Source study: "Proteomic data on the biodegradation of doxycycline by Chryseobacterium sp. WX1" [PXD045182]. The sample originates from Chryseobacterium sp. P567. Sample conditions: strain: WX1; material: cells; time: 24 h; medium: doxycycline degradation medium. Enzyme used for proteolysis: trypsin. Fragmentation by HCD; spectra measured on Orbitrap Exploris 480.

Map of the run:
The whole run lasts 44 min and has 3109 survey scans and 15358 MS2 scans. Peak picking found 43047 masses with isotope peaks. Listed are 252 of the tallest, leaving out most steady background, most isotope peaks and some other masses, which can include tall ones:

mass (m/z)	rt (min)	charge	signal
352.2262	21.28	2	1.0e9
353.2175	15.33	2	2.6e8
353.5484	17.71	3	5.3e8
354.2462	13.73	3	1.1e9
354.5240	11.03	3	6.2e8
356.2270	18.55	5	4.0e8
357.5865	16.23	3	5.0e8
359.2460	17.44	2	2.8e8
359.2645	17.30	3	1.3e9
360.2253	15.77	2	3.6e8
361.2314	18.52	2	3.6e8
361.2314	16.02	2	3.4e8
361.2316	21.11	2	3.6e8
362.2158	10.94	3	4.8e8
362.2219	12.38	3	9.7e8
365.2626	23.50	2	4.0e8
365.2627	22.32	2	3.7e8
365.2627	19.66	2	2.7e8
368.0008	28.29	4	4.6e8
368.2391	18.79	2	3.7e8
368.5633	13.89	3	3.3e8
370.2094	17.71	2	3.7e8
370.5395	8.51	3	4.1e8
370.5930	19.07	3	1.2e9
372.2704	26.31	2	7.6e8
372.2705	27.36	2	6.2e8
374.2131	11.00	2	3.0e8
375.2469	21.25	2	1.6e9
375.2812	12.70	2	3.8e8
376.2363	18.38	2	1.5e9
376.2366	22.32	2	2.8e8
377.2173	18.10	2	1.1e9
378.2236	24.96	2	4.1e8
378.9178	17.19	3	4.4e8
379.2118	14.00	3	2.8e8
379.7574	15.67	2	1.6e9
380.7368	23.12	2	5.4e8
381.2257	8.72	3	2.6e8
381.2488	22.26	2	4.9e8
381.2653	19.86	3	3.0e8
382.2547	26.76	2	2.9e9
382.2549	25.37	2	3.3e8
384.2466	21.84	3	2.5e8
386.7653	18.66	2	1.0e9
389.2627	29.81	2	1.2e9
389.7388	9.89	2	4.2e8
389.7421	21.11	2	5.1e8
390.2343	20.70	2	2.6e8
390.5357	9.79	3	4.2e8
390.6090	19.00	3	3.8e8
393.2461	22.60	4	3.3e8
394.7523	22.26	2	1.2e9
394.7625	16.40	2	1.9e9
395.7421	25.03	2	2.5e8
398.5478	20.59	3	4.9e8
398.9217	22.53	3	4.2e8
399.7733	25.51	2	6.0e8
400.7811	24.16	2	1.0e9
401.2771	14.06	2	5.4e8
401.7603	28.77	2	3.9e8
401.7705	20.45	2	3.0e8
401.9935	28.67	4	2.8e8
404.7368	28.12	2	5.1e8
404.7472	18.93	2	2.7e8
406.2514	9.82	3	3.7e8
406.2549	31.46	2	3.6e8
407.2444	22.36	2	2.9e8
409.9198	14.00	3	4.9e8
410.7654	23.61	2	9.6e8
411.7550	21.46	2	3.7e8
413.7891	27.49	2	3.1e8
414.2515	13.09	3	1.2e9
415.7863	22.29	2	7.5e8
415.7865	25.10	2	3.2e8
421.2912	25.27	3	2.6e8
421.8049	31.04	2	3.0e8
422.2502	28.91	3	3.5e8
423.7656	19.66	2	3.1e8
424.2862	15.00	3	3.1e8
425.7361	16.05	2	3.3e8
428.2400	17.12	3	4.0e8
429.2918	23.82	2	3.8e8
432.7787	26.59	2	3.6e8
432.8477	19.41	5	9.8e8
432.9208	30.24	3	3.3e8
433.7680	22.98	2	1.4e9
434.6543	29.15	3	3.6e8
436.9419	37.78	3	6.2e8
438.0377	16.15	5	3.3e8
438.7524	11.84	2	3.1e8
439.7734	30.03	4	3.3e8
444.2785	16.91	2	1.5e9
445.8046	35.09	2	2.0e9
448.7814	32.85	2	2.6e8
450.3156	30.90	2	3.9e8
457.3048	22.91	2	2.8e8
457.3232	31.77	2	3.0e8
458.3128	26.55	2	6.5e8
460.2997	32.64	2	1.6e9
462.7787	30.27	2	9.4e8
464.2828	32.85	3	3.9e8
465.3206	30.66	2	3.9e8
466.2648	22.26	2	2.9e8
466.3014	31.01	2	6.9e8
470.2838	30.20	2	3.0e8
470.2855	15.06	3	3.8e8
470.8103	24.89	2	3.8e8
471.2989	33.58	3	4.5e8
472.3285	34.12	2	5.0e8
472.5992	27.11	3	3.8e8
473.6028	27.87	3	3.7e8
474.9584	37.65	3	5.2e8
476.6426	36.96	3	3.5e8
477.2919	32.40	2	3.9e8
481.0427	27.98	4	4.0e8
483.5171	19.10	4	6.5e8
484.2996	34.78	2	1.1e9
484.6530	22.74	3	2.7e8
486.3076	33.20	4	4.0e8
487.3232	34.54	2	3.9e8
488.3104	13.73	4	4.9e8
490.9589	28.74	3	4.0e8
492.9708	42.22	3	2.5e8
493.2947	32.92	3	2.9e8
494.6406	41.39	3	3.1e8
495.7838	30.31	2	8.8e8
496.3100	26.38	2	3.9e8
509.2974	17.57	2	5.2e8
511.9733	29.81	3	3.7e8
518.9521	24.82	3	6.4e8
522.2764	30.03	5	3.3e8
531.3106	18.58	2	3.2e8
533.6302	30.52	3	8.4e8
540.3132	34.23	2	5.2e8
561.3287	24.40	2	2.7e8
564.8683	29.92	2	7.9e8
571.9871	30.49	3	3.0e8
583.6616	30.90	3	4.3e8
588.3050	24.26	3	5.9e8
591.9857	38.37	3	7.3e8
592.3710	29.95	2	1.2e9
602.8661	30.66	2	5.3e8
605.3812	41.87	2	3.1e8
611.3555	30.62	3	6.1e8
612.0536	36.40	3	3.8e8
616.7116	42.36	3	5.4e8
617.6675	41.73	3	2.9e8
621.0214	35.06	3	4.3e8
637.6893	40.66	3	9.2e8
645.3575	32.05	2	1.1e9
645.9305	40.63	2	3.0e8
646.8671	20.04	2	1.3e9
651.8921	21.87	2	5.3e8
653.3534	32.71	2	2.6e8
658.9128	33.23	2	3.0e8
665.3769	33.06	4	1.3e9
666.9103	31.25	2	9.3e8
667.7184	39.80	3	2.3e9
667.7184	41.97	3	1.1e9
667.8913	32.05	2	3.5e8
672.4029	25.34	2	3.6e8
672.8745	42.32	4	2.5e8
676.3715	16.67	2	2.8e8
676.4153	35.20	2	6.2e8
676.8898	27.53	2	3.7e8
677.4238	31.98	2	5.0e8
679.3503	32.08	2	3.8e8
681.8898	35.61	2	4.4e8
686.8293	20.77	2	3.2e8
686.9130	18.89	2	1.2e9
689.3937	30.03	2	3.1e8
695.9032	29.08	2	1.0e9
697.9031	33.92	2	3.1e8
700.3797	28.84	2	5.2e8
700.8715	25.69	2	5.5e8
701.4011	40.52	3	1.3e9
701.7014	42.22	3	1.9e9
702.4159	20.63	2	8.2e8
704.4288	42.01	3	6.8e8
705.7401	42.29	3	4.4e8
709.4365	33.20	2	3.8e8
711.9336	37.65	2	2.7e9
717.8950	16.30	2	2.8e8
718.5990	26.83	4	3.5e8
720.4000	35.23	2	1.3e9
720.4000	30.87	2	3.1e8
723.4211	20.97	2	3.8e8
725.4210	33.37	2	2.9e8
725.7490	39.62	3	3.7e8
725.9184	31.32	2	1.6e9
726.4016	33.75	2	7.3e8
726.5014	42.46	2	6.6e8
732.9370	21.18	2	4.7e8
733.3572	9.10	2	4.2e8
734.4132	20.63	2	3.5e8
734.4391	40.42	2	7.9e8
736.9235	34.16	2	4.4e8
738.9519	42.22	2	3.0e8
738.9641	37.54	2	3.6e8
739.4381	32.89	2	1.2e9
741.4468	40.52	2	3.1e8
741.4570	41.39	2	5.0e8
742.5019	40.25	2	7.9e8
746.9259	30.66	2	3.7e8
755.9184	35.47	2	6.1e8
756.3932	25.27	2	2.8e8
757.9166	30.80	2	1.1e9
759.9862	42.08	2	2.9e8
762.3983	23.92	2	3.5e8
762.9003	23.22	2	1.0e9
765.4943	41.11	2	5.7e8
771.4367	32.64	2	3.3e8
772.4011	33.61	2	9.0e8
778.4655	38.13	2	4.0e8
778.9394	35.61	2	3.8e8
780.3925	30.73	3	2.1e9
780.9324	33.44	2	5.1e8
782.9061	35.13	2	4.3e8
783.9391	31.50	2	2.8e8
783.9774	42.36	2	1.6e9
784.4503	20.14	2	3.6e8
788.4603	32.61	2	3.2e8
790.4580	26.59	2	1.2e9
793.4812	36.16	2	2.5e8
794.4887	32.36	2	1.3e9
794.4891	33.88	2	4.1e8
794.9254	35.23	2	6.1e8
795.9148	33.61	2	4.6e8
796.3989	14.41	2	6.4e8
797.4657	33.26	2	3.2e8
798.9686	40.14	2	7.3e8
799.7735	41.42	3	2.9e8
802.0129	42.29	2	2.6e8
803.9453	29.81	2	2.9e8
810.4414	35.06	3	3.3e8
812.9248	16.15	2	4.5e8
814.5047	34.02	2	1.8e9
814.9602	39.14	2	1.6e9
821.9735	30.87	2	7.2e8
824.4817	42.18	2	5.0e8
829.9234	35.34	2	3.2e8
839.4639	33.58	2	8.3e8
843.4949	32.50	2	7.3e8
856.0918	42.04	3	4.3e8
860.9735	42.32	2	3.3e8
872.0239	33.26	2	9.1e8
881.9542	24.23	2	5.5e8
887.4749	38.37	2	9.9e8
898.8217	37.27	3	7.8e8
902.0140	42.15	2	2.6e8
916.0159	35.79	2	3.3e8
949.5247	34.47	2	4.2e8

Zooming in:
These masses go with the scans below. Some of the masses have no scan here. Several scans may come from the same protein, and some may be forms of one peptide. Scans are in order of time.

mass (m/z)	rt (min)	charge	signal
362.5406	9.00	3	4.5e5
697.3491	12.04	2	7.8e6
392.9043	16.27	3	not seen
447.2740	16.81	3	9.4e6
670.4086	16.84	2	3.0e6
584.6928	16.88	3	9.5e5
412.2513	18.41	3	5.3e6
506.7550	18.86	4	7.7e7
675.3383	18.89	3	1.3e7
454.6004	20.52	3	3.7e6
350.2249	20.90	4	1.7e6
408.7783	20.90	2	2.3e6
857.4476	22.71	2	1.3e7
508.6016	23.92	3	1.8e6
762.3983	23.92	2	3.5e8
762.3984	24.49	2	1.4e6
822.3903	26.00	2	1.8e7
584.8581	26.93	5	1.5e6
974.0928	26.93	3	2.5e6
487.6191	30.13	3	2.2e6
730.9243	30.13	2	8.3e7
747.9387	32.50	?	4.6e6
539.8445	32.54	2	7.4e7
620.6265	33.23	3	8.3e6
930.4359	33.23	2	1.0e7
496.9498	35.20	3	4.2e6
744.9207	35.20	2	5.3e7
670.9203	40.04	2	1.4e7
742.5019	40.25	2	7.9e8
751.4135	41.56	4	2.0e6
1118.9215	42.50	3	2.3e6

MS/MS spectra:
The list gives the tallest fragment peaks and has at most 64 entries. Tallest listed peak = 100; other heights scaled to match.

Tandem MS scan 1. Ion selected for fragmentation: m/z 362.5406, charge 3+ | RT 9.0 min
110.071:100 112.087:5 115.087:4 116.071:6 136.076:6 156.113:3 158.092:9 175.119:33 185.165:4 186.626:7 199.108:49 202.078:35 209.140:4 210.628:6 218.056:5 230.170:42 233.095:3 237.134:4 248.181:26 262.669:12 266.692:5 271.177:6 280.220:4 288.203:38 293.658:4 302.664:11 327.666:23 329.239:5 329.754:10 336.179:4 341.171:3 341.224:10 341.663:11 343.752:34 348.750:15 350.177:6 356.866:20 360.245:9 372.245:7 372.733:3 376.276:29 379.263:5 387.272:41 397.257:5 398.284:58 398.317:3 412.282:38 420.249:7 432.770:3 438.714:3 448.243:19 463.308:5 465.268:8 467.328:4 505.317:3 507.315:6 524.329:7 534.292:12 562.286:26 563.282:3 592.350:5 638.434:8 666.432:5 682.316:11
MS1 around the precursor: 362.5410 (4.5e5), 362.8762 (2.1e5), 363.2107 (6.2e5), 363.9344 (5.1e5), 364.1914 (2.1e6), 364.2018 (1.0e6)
Identified fragments: y1 (175.119), y2 (288.203), y3 (387.272), y4 (524.329), y4(2+) (262.669), b2 (448.243), b3 (562.286), b4(2+) (350.177), y1-NH3 (158.092), y2-NH3 (271.177), b4-NH3 (682.316), b4-H2O(2+) (341.171), b4-NH3(2+) (341.663), a2 (420.249), a3 (534.292), parent-NH3(3+) (356.866), immonium H (110.071), immonium R-NH3 (112.087), cleaved tag (230.170)
Possible peptides: {"(tmt)-SMNHVLR": 0.95}

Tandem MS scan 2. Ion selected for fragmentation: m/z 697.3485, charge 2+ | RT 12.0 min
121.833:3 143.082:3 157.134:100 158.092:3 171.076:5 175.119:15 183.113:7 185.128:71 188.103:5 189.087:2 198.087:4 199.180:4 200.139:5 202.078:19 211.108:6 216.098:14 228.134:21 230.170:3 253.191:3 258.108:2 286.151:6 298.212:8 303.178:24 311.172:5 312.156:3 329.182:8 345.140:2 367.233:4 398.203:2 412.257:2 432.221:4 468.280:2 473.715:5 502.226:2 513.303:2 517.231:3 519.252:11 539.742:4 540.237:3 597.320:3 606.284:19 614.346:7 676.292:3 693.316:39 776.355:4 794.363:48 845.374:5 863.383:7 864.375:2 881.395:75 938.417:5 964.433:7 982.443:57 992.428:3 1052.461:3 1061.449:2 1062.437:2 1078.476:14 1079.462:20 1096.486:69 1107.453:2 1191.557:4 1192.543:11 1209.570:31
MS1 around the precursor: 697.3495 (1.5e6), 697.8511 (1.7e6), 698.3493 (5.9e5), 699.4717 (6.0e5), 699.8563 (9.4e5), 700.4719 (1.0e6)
Identified fragments: y1 (175.119), y2 (303.178), y3 (432.221), y4 (519.252), y5 (606.284), y6 (693.316), y7 (794.363), y8 (881.395), y9 (982.443), y10 (1096.486), y11 (1209.570), b2 (185.128), b3 (298.212), b4 (412.257), b5 (513.303), y1-NH3 (158.092), y2-NH3 (286.151), y4-NH3 (502.226), y6-NH3 (676.292), y7-H2O (776.355), y8-H2O (863.383), y8-NH3 (864.375), y9-H2O (964.433), y10-H2O (1078.476), y10-NH3 (1079.462), y10-H2O(2+) (539.742), y10-NH3(2+) (540.237), y11-H2O (1191.557), y11-NH3 (1192.543), a2 (157.134), int(TS-H2O) (171.076), int(NT-CO) (188.103), int(TS) (189.087), int(NT-H2O) (198.087), int(LN-CO) (200.139), int(NT) (216.098), int(LN) (228.134), int(EQ) (258.108), int(LNT-H2O) (311.172), int(LNT) (329.182), int(SEQ) (345.140)
Possible peptides: {"AILNTSTSSSEQR": 0.99}

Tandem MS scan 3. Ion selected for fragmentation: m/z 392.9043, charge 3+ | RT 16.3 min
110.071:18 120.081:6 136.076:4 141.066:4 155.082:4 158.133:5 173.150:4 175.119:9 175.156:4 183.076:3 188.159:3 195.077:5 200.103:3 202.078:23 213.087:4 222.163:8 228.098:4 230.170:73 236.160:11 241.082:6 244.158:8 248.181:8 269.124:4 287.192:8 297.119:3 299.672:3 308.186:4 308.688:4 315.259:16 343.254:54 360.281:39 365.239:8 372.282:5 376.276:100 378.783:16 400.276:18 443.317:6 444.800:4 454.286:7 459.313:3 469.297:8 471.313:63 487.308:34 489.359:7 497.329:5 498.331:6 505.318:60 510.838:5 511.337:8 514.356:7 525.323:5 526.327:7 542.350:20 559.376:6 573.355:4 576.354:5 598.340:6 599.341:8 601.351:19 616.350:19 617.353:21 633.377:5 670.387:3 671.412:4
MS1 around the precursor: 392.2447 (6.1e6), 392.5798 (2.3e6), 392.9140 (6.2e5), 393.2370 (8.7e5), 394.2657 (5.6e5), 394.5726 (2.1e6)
Identified fragments: y1 (376.276), y2 (505.318), y3 (576.354), b1 (287.192), b2 (400.276), b3 (487.308), b4 (601.351), y2-H2O(2+) (244.158), b3-H2O (469.297), a2 (372.282), a3 (459.313), a4 (573.355), cleaved tag (230.170)
Possible peptides: {"(tmt)-GLSNAEK(tmt)": 0.40, "(tmt)-GISNAEK(tmt)": 0.40, "none of these": 0.20}

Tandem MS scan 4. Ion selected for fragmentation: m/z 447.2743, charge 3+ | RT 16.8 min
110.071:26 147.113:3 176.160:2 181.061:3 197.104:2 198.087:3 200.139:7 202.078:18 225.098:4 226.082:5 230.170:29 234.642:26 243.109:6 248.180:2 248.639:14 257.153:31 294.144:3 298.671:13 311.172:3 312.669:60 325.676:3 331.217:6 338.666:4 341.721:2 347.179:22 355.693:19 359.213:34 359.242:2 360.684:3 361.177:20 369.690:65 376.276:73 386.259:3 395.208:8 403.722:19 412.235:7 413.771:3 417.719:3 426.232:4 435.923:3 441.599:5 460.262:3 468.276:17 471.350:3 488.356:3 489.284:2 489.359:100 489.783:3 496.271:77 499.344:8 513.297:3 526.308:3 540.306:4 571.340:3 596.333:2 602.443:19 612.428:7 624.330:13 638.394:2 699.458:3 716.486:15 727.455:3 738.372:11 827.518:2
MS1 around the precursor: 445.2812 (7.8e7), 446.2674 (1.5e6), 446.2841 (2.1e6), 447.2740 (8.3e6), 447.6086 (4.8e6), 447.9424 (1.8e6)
Identified fragments: y1 (376.276), y2 (489.359), y3 (602.443), y4 (716.486), b1 (359.213), b2 (496.271), b2(2+) (248.639), b3 (624.330), b3(2+) (312.669), b4 (738.372), b4(2+) (369.690), b5(2+) (426.232), y2-H2O (471.350), y4-NH3 (699.458), y5-NH3 (827.518), b4-H2O(2+) (360.684), b4-NH3(2+) (361.177), b5-NH3(2+) (417.719), a1 (331.217), a2 (468.276), a3 (596.333), parent-NH3(3+) (441.599), int(QN) (243.109), immonium H (110.071), cleaved tag (230.170)
Possible peptides: {"(tmt)-EHQNILK(tmt)": 0.99}

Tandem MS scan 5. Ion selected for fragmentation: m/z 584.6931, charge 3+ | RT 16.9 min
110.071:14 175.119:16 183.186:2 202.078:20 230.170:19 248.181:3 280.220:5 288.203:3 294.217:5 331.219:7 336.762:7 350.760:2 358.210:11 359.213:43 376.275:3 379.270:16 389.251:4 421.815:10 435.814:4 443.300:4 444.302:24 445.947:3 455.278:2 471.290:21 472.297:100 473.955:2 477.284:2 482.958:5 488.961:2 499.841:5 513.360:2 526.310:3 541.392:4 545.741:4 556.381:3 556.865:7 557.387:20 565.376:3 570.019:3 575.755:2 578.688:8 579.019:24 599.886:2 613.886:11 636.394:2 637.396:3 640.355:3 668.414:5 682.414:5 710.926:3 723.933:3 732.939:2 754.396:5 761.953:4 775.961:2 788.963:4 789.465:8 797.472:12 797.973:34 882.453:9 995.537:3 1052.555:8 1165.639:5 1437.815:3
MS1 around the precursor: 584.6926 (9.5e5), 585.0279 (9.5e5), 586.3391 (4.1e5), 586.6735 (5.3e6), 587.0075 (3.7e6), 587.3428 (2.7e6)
Identified fragments: y1 (175.119), y2 (288.203), y3 (389.251), y4 (526.310), y5 (640.355), y6 (754.396), y7 (882.453), y8 (995.537), y9 (1052.555), y10 (1165.639), b1(2+) (294.217), b2(2+) (350.760), b3(2+) (379.270), b4(2+) (435.814), b5(2+) (499.841), b6(2+) (556.865), b7(2+) (613.886), b8(2+) (682.414), b9(2+) (732.939), b9-H2O(2+) (723.933), parent-H2O(3+) (578.688), parent-NH3(3+) (579.019), immonium H (110.071), cleaved tag (230.170)
Possible peptides: {"(tmt)-K(tmt)LGLQNNHTIR": 0.80, "(tmt)-K(tmt)LGIQNNHTIR": 0.15}

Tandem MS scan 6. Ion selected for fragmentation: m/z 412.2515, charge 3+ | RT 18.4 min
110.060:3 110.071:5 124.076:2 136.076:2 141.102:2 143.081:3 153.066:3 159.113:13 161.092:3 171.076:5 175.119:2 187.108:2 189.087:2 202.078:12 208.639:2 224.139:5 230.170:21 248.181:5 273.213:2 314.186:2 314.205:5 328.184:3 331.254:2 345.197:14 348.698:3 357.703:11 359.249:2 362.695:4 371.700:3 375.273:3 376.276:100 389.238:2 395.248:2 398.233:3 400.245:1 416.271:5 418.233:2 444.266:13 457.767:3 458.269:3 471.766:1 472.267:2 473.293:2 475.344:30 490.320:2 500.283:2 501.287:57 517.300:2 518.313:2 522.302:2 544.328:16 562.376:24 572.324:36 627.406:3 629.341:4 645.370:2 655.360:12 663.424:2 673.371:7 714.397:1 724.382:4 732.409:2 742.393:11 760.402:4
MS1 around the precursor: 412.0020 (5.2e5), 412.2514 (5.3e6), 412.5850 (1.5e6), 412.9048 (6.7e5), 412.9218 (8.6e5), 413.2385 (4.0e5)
Identified fragments: y1 (376.276), y2 (475.344), y3 (562.376), y4 (663.424), b1 (345.197), b2 (444.266), b3 (501.287), b4 (572.324), b5 (673.371), b6 (760.402), y1-NH3 (359.249), b5-H2O (655.360), b6-H2O (742.393), a2 (416.271), a3 (473.293), a4 (544.328), a6 (732.409), int(SV-CO) (159.113), int(TS-CO) (161.092), int(TS-H2O) (171.076), int(SV) (187.108), int(TS) (189.087), cleaved tag (230.170)
Possible peptides: {"(tmt)-DVGATSVK(tmt)": 0.99}

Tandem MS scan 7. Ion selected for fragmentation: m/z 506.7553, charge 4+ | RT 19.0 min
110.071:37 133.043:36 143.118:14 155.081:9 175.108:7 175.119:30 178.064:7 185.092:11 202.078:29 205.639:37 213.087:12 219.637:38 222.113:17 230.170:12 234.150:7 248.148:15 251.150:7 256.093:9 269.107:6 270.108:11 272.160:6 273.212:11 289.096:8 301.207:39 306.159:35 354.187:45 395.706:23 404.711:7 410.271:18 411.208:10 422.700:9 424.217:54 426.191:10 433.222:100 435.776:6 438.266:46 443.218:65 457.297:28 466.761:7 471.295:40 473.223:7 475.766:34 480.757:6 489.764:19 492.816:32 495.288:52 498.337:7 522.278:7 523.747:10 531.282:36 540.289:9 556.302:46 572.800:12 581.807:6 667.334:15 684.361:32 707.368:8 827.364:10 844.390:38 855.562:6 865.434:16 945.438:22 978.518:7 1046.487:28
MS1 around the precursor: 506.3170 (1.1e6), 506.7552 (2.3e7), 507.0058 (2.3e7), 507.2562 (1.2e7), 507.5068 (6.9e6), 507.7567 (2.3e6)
Identified fragments: y1 (175.119), y2 (306.159), y3 (443.218), y3(2+) (222.113), y4 (556.302), y5 (684.361), y6 (844.390), y6(2+) (422.700), y7 (945.438), y7(2+) (473.223), y8 (1046.487), y8(2+) (523.747), b1 (301.207), b2 (438.266), b2(2+) (219.637), b3 (495.288), b3(2+) (248.148), b5 (707.368), b5(2+) (354.187), b6(2+) (404.711), b7 (865.434), b7(2+) (433.222), b8 (978.518), b8(2+) (489.764), b9(2+) (540.289), y3-NH3 (426.191), y5-NH3 (667.334), y6-NH3 (827.364), b6-H2O(2+) (395.706), b7-H2O(2+) (424.217), b8-H2O(2+) (480.757), b9-H2O(2+) (531.282), b10-H2O(2+) (581.807), a1 (273.212), a2 (410.271), int(GP) (155.081), int(PD-CO) (185.092), int(PD) (213.087), int(LH) (251.150), int(HM) (269.107), int(GPD) (270.108), int(TGI) (272.160), int(C(cam)Q) (289.096), immonium H (110.071), immonium C(cam) (133.043), cleaved tag (230.170)
Possible peptides: {"(tmt)-AHGPDTGITTC(cam)QLHMR": 0.99}

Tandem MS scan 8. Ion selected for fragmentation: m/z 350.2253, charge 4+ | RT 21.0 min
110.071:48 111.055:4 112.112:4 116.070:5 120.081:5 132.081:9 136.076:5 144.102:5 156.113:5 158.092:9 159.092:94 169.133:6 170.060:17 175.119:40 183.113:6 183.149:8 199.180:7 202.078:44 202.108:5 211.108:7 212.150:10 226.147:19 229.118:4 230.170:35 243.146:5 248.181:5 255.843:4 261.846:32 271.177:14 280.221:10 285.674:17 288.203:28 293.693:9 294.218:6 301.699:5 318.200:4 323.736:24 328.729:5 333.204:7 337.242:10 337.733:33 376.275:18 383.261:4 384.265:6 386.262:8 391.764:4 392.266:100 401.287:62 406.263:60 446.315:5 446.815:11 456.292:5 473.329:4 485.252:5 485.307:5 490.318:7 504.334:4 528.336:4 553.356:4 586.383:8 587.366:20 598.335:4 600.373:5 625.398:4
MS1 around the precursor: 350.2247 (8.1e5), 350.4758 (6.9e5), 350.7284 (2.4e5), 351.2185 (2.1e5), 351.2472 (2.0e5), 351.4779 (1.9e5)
Identified fragments: y1 (175.119), y2 (288.203), y3 (401.287), y4 (587.366), b1(2+) (294.218), b2(2+) (337.733), b3(2+) (406.263), b3(3+) (271.177), b4(3+) (333.204), y1-NH3 (158.092), y3-NH3 (384.265), y4-NH3(2+) (285.674), b2-H2O(2+) (328.729), immonium H (110.071), immonium W (159.092), cleaved tag (230.170)
Possible peptides: {"(tmt)-K(tmt)SHWLIR": 0.90}

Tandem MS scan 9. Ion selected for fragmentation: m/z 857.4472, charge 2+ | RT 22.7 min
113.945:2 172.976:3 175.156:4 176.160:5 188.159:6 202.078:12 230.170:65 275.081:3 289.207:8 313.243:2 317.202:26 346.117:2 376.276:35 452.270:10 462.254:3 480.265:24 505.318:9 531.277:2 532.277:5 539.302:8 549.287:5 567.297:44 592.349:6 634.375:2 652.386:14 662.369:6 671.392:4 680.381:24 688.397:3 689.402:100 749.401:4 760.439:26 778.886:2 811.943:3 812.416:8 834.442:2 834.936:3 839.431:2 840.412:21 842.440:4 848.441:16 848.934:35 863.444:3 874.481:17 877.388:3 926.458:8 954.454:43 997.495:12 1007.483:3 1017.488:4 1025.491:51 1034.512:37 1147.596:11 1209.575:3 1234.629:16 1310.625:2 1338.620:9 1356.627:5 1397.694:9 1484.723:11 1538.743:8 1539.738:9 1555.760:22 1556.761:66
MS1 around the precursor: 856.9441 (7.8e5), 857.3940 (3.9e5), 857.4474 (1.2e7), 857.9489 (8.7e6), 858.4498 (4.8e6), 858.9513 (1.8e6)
Identified fragments: y1 (376.276), y2 (505.318), y3 (592.349), y4 (689.402), y5 (760.439), y6 (874.481), y7 (1034.512), y8 (1147.596), y9 (1234.629), y10 (1397.694), b1 (317.202), b2 (480.265), b3 (567.297), b4 (680.381), b5 (840.412), b6 (954.454), b7 (1025.491), b9 (1209.575), b10 (1338.620), y4-H2O (671.392), y7-NH3 (1017.488), b2-H2O (462.254), b3-H2O (549.287), b4-H2O (662.369), b7-H2O (1007.483), a1 (289.207), a2 (452.270), a3 (539.302), a4 (652.386), a5 (812.416), a6 (926.458), a7 (997.495), a10 (1310.625), parent-H2O(2+) (848.441), parent-NH3(2+) (848.934), int(C(cam)N) (275.081), int(C(cam)NA) (346.117), cleaved tag (230.170)
Possible peptides: {"(tmt)-SYSIC(cam)NAPSEK(tmt)": 0.99}

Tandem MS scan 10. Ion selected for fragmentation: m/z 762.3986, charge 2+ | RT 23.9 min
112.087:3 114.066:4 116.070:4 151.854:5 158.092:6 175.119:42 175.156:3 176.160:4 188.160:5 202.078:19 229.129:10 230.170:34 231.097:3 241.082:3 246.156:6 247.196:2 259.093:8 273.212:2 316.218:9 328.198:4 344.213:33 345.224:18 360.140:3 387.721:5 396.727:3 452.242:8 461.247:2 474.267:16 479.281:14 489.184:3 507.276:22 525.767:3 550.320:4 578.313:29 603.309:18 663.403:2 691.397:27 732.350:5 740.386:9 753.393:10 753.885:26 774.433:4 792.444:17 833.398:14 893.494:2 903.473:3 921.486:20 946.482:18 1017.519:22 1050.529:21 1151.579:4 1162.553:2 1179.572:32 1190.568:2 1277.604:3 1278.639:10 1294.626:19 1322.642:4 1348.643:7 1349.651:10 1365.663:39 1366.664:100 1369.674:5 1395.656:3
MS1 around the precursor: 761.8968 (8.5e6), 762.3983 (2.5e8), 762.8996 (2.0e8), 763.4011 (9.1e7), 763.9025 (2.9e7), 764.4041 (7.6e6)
Identified fragments: y1 (175.119), y2 (246.156), y3 (345.224), y4 (474.267), y5 (603.309), y6 (732.350), y7 (833.398), y8 (946.482), y9 (1017.519), b1 (344.213), b2 (507.276), b3 (578.313), b4 (691.397), b5 (792.444), b6 (921.486), b7 (1050.529), b8 (1179.572), b9 (1278.639), y1-NH3 (158.092), y2-NH3 (229.129), y3-NH3 (328.198), b5-H2O (774.433), b6-H2O (903.473), b8-NH3 (1162.553), a1 (316.218), a2 (479.281), a3 (550.320), a4 (663.403), a6 (893.494), a8 (1151.579), parent-H2O(2+) (753.393), parent-NH3(2+) (753.885), int(TE) (231.097), int(EE-H2O) (241.082), int(EE) (259.093), int(TEE) (360.140), int(TEEE) (489.184), immonium R-NH3 (112.087), cleaved tag (230.170)
Possible peptides: {"(tmt)-NYALTEEEVAR": 0.99}

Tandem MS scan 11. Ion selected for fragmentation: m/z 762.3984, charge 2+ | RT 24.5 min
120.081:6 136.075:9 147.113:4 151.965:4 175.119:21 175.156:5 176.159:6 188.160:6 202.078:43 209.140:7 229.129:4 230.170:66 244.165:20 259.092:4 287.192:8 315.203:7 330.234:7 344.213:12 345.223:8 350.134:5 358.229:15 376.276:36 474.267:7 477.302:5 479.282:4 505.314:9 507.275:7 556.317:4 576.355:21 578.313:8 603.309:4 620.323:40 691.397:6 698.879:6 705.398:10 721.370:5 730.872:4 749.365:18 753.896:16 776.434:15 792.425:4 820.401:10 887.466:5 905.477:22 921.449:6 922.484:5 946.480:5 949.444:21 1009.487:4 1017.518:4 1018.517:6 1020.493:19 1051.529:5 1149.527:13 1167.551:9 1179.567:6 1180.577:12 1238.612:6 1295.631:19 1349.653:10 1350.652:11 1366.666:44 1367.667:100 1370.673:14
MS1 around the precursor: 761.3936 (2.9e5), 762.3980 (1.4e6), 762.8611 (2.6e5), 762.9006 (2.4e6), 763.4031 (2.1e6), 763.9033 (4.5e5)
Same precursor as scan 10. Recurring here: that scan's b4, b8, y1, y3, y4, y5, y8 and y9.
Identified fragments: y1 (175.119), y3 (345.223), y4 (474.267), y5 (603.309), y8 (946.480), y9 (1017.518), y10 (1180.577), b1 (344.213), b2 (507.275), b3 (578.313), b4 (691.397), b8 (1179.567), y2-NH3 (229.129), a2 (479.282), immonium Y (136.075), cleaved tag (230.170), y9+i (1018.517)
Possible peptides: {"(tmt)-NYALTEEEVAR": 0.99}

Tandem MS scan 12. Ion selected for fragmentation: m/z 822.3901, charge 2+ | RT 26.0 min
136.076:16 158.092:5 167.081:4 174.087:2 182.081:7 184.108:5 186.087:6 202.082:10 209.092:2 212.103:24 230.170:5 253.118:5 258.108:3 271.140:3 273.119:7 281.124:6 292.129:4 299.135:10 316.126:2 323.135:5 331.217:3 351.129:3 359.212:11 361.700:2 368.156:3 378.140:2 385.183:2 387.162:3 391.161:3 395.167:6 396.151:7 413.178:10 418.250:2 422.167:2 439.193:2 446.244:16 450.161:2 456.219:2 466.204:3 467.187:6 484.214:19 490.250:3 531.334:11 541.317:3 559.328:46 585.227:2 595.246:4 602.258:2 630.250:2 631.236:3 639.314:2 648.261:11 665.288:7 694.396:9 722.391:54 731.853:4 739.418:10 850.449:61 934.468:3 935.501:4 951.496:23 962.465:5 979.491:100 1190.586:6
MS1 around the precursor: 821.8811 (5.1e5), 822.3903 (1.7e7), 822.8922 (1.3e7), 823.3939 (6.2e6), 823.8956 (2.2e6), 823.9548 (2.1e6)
Identified fragments: y1 (182.081), y2 (253.118), y6 (665.288), b1 (359.212), b2 (446.244), b3 (559.328), b4 (722.391), b5 (850.449), b6 (979.491), b8 (1190.586), y6-NH3 (648.261), b3-H2O (541.317), b6-NH3 (962.465), a1 (331.217), a2 (418.250), a3 (531.334), a4 (694.396), a6 (951.496), int(NA-CO) (158.092), int(NS-CO) (174.087), int(PN-CO) (184.108), int(NA) (186.087), int(NS) (202.082), int(PN) (212.103), int(QE) (258.108), int(SNA) (273.119), int(PNS-H2O) (281.124), int(YQ) (292.129), int(PNS) (299.135), int(NSN) (316.126), int(NSNA) (387.162), int(PNSN) (413.178), int(PNSNA) (484.214), immonium Y (136.076), cleaved tag (230.170)
Possible peptides: {"(tmt)-ESLYQEPNSNAY": 0.99}

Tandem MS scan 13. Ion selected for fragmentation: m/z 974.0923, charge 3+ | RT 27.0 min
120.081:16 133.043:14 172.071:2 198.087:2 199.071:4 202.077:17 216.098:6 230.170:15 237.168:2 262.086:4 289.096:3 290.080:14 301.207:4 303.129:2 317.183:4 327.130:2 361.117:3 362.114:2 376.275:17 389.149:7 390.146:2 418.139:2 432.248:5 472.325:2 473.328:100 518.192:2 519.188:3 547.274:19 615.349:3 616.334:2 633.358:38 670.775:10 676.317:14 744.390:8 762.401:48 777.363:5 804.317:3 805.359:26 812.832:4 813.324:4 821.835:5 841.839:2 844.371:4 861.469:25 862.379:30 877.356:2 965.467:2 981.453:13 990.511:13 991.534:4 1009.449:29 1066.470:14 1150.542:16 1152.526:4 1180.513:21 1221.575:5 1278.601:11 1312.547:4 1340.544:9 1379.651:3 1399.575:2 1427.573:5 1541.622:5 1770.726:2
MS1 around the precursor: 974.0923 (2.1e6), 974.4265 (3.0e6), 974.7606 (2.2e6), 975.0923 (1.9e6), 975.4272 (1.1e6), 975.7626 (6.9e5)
Identified fragments: y1 (376.275), y2 (473.328), y2(2+) (237.168), y3 (633.358), y3(2+) (317.183), y4 (762.401), y5 (861.469), y6 (990.511), y7 (1150.542), y8 (1221.575), y9 (1278.601), y10 (1379.651), b1 (301.207), b2 (432.248), b3 (547.274), b4 (676.317), b5 (805.359), b6 (862.379), b7 (1009.449), b8 (1066.470), b9 (1180.513), b10 (1340.544), b11 (1427.573), b12 (1541.622), b15 (1770.726), y3-H2O (615.349), y3-NH3 (616.334), y4-H2O (744.390), b6-H2O (844.371), a5 (777.363), a7 (981.453), a9 (1152.526), a10 (1312.547), a11 (1399.575), int(GN) (172.071), int(NT-H2O) (198.087), int(NT) (216.098), int(C(cam)E-CO) (262.086), int(GAC(cam)) (289.096), int(C(cam)E) (290.080), int(SNT) (303.129), int(AC(cam)E) (361.117), int(NC(cam)S) (362.114), int(C(cam)EV) (389.149), int(TGAC(cam)) (390.146), int(GAC(cam)E) (418.139), int(C(cam)EVE) (518.192), immonium F (120.081), immonium C(cam) (133.043), cleaved tag (230.170)
Possible peptides: {"(tmt)-AMDEEGFGNC(cam)SNTGAC(cam)EVEC(cam)PK(tmt)": 0.99}

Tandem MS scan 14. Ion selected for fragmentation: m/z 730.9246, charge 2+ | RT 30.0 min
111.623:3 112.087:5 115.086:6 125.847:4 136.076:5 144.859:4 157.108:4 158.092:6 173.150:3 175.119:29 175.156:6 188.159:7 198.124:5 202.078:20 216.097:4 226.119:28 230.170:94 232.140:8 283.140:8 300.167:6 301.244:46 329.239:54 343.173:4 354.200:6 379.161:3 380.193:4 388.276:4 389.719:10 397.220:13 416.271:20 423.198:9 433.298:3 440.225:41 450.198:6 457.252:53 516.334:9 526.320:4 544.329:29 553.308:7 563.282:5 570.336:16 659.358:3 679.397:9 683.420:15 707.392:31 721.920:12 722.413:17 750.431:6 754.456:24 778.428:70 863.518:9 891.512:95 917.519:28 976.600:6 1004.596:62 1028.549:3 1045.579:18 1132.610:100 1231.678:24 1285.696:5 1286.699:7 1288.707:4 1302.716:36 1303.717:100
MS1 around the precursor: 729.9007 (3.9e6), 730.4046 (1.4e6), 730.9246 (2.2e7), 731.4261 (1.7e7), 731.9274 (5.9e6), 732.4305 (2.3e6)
Identified fragments: y1 (175.119), y2 (232.140), y4 (457.252), y5 (570.336), y6 (683.420), y7 (754.456), y8 (917.519), y9 (1045.579), y10 (1132.610), b1 (329.239), b2 (416.271), b3 (544.329), b4 (707.392), b5 (778.428), b6 (891.512), b7 (1004.596), y1-H2O (157.108), y1-NH3 (158.092), y3-NH3 (343.173), y4-NH3 (440.225), y5-NH3 (553.308), y9-NH3 (1028.549), b3-H2O (526.320), a1 (301.244), a2 (388.276), a3 (516.334), a4 (679.397), a5 (750.431), a6 (863.518), a7 (976.600), parent-H2O(2+) (721.920), parent-NH3(2+) (722.413), int(PQ-CO) (198.124), int(SQ) (216.097), int(PQ) (226.119), int(PQG) (283.140), int(SQY) (379.161), int(SQYA) (450.198), immonium R-NH3 (112.087), immonium Y (136.076), cleaved tag (230.170)
Possible peptides: {"(tmt)-VSQYALLPQGR": 0.99}

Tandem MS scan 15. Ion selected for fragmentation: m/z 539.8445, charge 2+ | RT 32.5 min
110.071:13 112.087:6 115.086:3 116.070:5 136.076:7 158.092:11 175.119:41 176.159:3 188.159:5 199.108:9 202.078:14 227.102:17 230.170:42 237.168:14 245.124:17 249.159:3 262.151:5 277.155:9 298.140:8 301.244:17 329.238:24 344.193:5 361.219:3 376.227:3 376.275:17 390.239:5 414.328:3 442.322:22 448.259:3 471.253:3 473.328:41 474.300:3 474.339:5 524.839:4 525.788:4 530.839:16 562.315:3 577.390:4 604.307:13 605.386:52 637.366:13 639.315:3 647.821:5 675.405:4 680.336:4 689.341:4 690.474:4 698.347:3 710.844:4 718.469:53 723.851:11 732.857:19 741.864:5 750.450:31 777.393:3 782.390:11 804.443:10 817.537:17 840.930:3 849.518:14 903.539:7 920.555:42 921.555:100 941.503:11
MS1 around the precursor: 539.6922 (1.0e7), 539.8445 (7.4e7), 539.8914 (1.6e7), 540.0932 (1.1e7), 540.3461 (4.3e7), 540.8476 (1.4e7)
Identified fragments: y1 (175.119), y2 (262.151), y3 (361.219), y4 (474.300), y5 (637.366), y6 (750.450), b1 (329.238), b2 (442.322), b3 (605.386), b4 (718.469), b5 (817.537), y1-NH3 (158.092), y2-NH3 (245.124), y3-NH3 (344.193), a1 (301.244), a2 (414.328), a3 (577.390), a4 (690.474), parent-H2O(2+) (530.839), int(IYL) (390.239), immonium R-NH3 (112.087), immonium Y (136.076), cleaved tag (230.170)
Possible peptides: {"(tmt)-VIYLVSR": 0.95}

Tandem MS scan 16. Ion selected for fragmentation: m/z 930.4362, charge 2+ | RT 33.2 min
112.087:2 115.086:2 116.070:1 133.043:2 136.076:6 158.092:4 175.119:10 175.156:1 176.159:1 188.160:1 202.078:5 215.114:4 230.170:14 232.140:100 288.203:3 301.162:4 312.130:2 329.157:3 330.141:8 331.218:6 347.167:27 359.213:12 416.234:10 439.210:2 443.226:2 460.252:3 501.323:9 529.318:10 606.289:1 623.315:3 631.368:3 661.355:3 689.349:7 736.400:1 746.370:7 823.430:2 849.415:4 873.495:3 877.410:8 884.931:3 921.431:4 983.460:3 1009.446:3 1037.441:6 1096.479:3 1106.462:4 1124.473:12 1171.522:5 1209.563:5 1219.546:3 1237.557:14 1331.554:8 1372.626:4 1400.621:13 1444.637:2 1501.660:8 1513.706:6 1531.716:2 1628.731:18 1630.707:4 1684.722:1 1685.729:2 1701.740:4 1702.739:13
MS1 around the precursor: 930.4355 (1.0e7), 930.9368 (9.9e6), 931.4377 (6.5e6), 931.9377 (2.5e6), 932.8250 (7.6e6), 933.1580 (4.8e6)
Identified fragments: y1 (175.119), y2 (232.140), y3 (347.167), y4 (460.252), y5 (623.315), y6 (736.400), y7 (823.430), y8 (983.460), y10 (1171.522), y11 (1331.554), y12 (1444.637), y13 (1501.660), b1 (359.213), b2 (416.234), b3 (529.318), b4 (689.349), b5 (746.370), b6 (877.410), b7 (1037.441), b8 (1124.473), b9 (1237.557), b10 (1400.621), b11 (1513.706), b12 (1628.731), y1-NH3 (158.092), y2-NH3 (215.114), y3-H2O (329.157), y3-NH3 (330.141), y4-NH3 (443.226), y5-NH3 (606.289), b8-H2O (1106.462), b9-H2O (1219.546), a1 (331.218), a3 (501.323), a4 (661.355), a6 (849.415), a7 (1009.446), a8 (1096.479), a9 (1209.563), a10 (1372.626), parent-H2O(2+) (921.431), immonium R-NH3 (112.087), immonium C(cam) (133.043), immonium Y (136.076), cleaved tag (230.170)
Possible peptides: {"(tmt)-EGIC(cam)GMC(cam)SLYIN(deam)GR": 0.99}

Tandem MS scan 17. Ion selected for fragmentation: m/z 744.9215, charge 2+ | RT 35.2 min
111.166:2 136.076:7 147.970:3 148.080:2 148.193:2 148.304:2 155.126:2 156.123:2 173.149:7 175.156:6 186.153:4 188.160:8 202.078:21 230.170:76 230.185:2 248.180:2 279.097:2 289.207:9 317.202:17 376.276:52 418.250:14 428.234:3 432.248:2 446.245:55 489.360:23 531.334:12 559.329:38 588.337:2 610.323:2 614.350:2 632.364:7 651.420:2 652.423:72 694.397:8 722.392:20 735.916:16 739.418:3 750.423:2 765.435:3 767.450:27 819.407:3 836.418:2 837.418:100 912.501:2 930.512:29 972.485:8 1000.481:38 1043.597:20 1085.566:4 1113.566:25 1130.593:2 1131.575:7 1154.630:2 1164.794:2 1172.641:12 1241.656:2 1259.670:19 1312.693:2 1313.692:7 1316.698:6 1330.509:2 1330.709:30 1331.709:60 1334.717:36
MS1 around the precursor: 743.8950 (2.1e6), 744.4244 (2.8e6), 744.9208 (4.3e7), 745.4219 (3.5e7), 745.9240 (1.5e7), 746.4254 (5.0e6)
Identified fragments: y1 (376.276), y2 (489.360), y3 (652.423), y4 (767.450), y5 (930.512), y6 (1043.597), y7 (1172.641), b1 (317.202), b2 (446.245), b3 (559.329), b4 (722.392), b5 (837.418), b6 (1000.481), b7 (1113.566), y4-NH3 (750.423), y5-H2O (912.501), y7-H2O (1154.630), b2-H2O (428.234), b5-H2O (819.407), a1 (289.207), a2 (418.250), a3 (531.334), a4 (694.397), a6 (972.485), a7 (1085.566), parent-H2O(2+) (735.916), int(YD) (279.097), immonium Y (136.076), cleaved tag (230.170)
Possible peptides: {"(tmt)-SELYDYLK(tmt)": 0.99}

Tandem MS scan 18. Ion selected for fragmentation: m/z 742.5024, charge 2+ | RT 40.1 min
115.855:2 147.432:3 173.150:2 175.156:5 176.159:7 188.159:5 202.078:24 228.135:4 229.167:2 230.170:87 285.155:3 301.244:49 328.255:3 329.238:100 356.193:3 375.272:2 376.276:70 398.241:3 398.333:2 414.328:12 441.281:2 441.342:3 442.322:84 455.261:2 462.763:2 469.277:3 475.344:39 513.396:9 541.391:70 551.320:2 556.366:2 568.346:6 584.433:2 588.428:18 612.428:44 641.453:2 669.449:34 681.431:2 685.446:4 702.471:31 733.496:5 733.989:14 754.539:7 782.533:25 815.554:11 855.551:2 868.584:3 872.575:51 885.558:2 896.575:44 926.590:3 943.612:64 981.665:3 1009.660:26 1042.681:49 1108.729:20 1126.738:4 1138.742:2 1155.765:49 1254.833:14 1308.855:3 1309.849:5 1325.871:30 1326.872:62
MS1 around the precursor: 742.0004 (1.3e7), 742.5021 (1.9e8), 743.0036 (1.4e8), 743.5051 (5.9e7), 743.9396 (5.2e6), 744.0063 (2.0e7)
Identified fragments: y1 (376.276), y2 (475.344), y3 (588.428), y4 (702.471), y5 (815.554), y6 (872.575), y7 (943.612), y8 (1042.681), y9 (1155.765), b1 (329.238), b2 (442.322), b3 (541.391), b4 (612.428), b5 (669.449), b6 (782.533), b7 (896.575), b8 (1009.660), b9 (1108.729), y4-NH3 (685.446), y6-NH3 (855.551), y7-NH3 (926.590), y9-NH3 (1138.742), a1 (301.244), a2 (414.328), a3 (513.396), a4 (584.433), a5 (641.453), a6 (754.539), a7 (868.584), a8 (981.665), parent-H2O(2+) (733.496), parent-NH3(2+) (733.989), int(LN) (228.135), int(GLN) (285.155), int(AGLN) (356.193), int(GLNI) (398.241), cleaved tag (230.170)
Possible peptides: {"(tmt)-VIVAGLNIVK(tmt)": 0.99}

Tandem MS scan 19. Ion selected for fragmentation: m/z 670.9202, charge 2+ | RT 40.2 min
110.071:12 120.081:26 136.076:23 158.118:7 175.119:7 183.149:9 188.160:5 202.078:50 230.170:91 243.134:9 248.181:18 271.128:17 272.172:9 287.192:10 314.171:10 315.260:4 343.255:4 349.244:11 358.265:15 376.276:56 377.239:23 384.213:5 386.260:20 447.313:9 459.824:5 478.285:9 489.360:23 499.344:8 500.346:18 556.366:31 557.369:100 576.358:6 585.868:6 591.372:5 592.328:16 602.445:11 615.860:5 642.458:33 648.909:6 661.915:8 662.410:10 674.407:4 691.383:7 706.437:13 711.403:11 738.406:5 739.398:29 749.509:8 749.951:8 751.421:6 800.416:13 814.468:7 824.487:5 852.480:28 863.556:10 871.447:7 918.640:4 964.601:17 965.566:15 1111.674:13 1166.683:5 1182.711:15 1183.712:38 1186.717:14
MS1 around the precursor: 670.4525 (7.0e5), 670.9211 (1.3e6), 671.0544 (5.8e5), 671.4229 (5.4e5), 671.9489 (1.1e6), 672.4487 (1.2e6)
Identified fragments: y1 (376.276), y2 (489.360), y3 (602.445), y4 (749.509), y5 (863.556), y6 (964.601), b1 (377.239), b2 (478.285), b3 (592.328), b4 (739.398), b5 (852.480), b6 (965.566), y1-H2O (358.265), a1 (349.244), a4 (711.403), a5 (824.487), parent-H2O(2+) (661.915), parent-NH3(2+) (662.410), immonium F (120.081), cleaved tag (230.170)
Possible peptides: {"(tmt)-FTNFIIK(tmt)": 0.99}

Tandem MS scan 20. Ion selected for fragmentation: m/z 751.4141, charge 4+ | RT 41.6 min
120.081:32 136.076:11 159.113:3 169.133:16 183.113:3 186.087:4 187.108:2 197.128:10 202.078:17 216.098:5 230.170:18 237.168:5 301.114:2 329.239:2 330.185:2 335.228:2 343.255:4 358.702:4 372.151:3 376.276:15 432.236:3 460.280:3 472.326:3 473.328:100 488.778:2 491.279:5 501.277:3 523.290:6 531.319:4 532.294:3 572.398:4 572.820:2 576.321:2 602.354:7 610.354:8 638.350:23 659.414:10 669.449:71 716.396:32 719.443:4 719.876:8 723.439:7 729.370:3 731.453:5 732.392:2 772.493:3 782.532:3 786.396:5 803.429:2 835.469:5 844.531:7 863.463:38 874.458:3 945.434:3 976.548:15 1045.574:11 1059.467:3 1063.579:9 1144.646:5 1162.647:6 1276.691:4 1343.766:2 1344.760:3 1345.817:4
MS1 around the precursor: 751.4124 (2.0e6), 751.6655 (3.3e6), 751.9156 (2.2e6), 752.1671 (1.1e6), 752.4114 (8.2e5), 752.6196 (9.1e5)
Identified fragments: y1 (376.276), y2 (473.328), y2(2+) (237.168), y3 (572.398), y4 (669.449), y4(2+) (335.228), y5 (782.532), b1 (329.239), b2 (460.280), b3 (531.319), b4 (602.354), b6 (716.396), b7 (863.463), b8 (976.548), b9 (1063.579), b10 (1162.647), b11 (1276.691), b9-H2O (1045.574), b10-H2O (1144.646), a7 (835.469), int(SV-CO) (159.113), int(PV-CO) (169.133), int(AN) (186.087), int(SV) (187.108), int(PV) (197.128), int(NT) (216.098), int(DAN) (301.114), int(DANA) (372.151), immonium F (120.081), cleaved tag (230.170)
Possible peptides: {"(tmt)-VMAAGGFISVNTSGNTLDANAIPVPK(tmt)": 0.99}

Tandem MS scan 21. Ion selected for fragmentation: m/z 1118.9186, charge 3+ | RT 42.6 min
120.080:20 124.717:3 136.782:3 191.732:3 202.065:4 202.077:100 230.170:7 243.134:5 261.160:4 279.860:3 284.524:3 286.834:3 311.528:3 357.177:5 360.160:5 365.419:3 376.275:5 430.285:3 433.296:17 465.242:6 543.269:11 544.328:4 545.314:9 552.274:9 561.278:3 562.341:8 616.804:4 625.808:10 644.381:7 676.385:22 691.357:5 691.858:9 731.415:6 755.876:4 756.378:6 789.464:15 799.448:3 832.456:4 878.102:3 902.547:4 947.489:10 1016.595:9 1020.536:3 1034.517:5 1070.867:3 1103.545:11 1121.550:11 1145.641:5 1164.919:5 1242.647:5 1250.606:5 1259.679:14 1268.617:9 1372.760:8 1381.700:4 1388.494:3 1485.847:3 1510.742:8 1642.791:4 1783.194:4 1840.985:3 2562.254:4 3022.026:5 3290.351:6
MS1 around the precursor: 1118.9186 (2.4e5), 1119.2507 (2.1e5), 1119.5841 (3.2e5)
Identified fragments: y1 (376.275), y2 (433.296), y3 (562.341), y4 (676.385), y5 (789.464), y6 (902.547), y7 (1016.595), y8 (1145.641), y9 (1259.679), y10 (1372.760), y11 (1485.847), b2 (430.285), b3 (545.314), b4 (644.381), b5 (731.415), b6 (832.456), b7 (947.489), b8 (1034.517), b9 (1121.550), b10 (1268.617), b11 (1381.700), b12 (1510.742), y3-H2O (544.328), y9-NH3 (1242.647), b9-H2O (1103.545), b10-H2O (1250.606), int(LE) (243.134), int(FL) (261.160), int(LNE) (357.177), int(MLD) (360.160), immonium F (120.080), cleaved tag (230.170)
Possible peptides: {"(tmt)-ISDVSTDSSFLEMLDILNENLINEGK(tmt)": 0.99}

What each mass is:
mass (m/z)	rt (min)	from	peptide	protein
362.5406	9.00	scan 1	(tmt)-SMNHVLR	2Fe-2S iron-sulfur cluster binding domain-containing protein (A0A411DSN3)
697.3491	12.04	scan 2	AILNTSTSSSEQR	T9SS C-terminal target domain-containing protein (A0A411DTV6)
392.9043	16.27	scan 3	(tmt)-GLSNAEK(tmt) (I or L uncertain)	T9SS C-terminal target domain-containing protein (A0A411DTV6)
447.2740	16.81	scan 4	(tmt)-EHQNILK(tmt)	murF
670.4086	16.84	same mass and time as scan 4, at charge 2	(tmt)-EHQNILK(tmt)	murF
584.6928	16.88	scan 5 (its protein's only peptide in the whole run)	(tmt)-K(tmt)LGLQNNHTIR (I or L uncertain)	Carboxypeptidase Q (A0AAD0YX97) (rests on one peptide)
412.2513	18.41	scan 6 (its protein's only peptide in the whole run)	(tmt)-DVGATSVK(tmt)	Aminopeptidase (A0A411DMC9) (rests on one peptide)
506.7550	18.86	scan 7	(tmt)-AHGPDTGITTC(cam)QLHMR	Succinate dehydrogenase/fumarate reductase iron-sulfur subunit (A0A411DIA9)
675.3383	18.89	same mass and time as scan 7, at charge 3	(tmt)-AHGPDTGITTC(cam)QLHMR	Succinate dehydrogenase/fumarate reductase iron-sulfur subunit (A0A411DIA9)
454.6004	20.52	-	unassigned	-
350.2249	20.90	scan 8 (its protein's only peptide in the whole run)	(tmt)-K(tmt)SHWLIR	Cyclase family protein (A0A411DJM9) (rests on one peptide)
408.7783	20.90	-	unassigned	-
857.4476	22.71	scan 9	(tmt)-SYSIC(cam)NAPSEK(tmt)	2Fe-2S iron-sulfur cluster binding domain-containing protein (A0A411DSN3)
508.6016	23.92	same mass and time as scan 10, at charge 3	(tmt)-NYALTEEEVAR	2Fe-2S iron-sulfur cluster binding domain-containing protein (A0A411DSN3)
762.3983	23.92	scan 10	(tmt)-NYALTEEEVAR	2Fe-2S iron-sulfur cluster binding domain-containing protein (A0A411DSN3)
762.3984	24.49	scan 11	(tmt)-NYALTEEEVAR	2Fe-2S iron-sulfur cluster binding domain-containing protein (A0A411DSN3)
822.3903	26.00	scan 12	(tmt)-ESLYQEPNSNAY	2Fe-2S iron-sulfur cluster binding domain-containing protein (A0A411DSN3)
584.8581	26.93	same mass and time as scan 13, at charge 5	(tmt)-AMDEEGFGNC(cam)SNTGAC(cam)EVEC(cam)PK(tmt)	Succinate dehydrogenase/fumarate reductase iron-sulfur subunit (A0A411DIA9)
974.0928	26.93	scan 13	(tmt)-AMDEEGFGNC(cam)SNTGAC(cam)EVEC(cam)PK(tmt)	Succinate dehydrogenase/fumarate reductase iron-sulfur subunit (A0A411DIA9)
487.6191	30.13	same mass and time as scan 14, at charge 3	(tmt)-VSQYALLPQGR	Succinate dehydrogenase/fumarate reductase iron-sulfur subunit (A0A411DIA9)
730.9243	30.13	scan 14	(tmt)-VSQYALLPQGR	Succinate dehydrogenase/fumarate reductase iron-sulfur subunit (A0A411DIA9)
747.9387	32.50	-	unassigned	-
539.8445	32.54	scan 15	(tmt)-VIYLVSR	a variant or close relative of 2Fe-2S iron-sulfur cluster binding domain-containing protein (A0A411DSN3)
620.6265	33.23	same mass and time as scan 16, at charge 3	(tmt)-EGIC(cam)GMC(cam)SLYIN(deam)GR	Succinate dehydrogenase/fumarate reductase iron-sulfur subunit (A0A411DIA9)
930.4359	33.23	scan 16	(tmt)-EGIC(cam)GMC(cam)SLYIN(deam)GR	Succinate dehydrogenase/fumarate reductase iron-sulfur subunit (A0A411DIA9)
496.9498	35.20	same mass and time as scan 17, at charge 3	(tmt)-SELYDYLK(tmt)	murF
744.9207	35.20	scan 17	(tmt)-SELYDYLK(tmt)	murF
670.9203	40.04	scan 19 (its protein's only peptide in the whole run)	(tmt)-FTNFIIK(tmt)	ung (rests on one peptide)
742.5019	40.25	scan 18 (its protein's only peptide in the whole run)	(tmt)-VIVAGLNIVK(tmt)	rplX (rests on one peptide)
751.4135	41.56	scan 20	(tmt)-VMAAGGFISVNTSGNTLDANAIPVPK(tmt)	Succinate dehydrogenase/fumarate reductase iron-sulfur subunit (A0A411DIA9)
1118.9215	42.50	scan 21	(tmt)-ISDVSTDSSFLEMLDILNENLINEGK(tmt)	Succinate dehydrogenase/fumarate reductase iron-sulfur subunit (A0A411DIA9)

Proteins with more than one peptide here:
- Scans 1, 9, 10, 11, 12 and 15: 5 peptides of 2Fe-2S iron-sulfur cluster binding domain-containing protein (EU348_20020, A0A411DSN3, Chryseobacterium indologenes) or of its close relatives.
- Scans 2 and 3: 2 peptides of T9SS C-terminal target domain-containing protein (EU348_22255, A0A411DTV6, Chryseobacterium indologenes). These scans cover residues 42-48 and 72-84 of its 227 residues.
- Scans 4 and 17: 2 peptides of UDP-N-acetylmuramoyl-tripeptide--D-alanyl-D-alanine ligase (murF, A0A1N7Q9R4, Chryseobacterium gambrini). These scans cover residues 194-201 and 353-359 of its 423 residues.
- Scans 7, 13, 14, 16, 20 and 21: 6 peptides of Succinate dehydrogenase/fumarate reductase iron-sulfur subunit (EU348_02090, A0A411DIA9, Chryseobacterium indologenes). These scans cover residues 30-55, 66-95, 129-154, 189-199 and 212-233 of its 255 residues.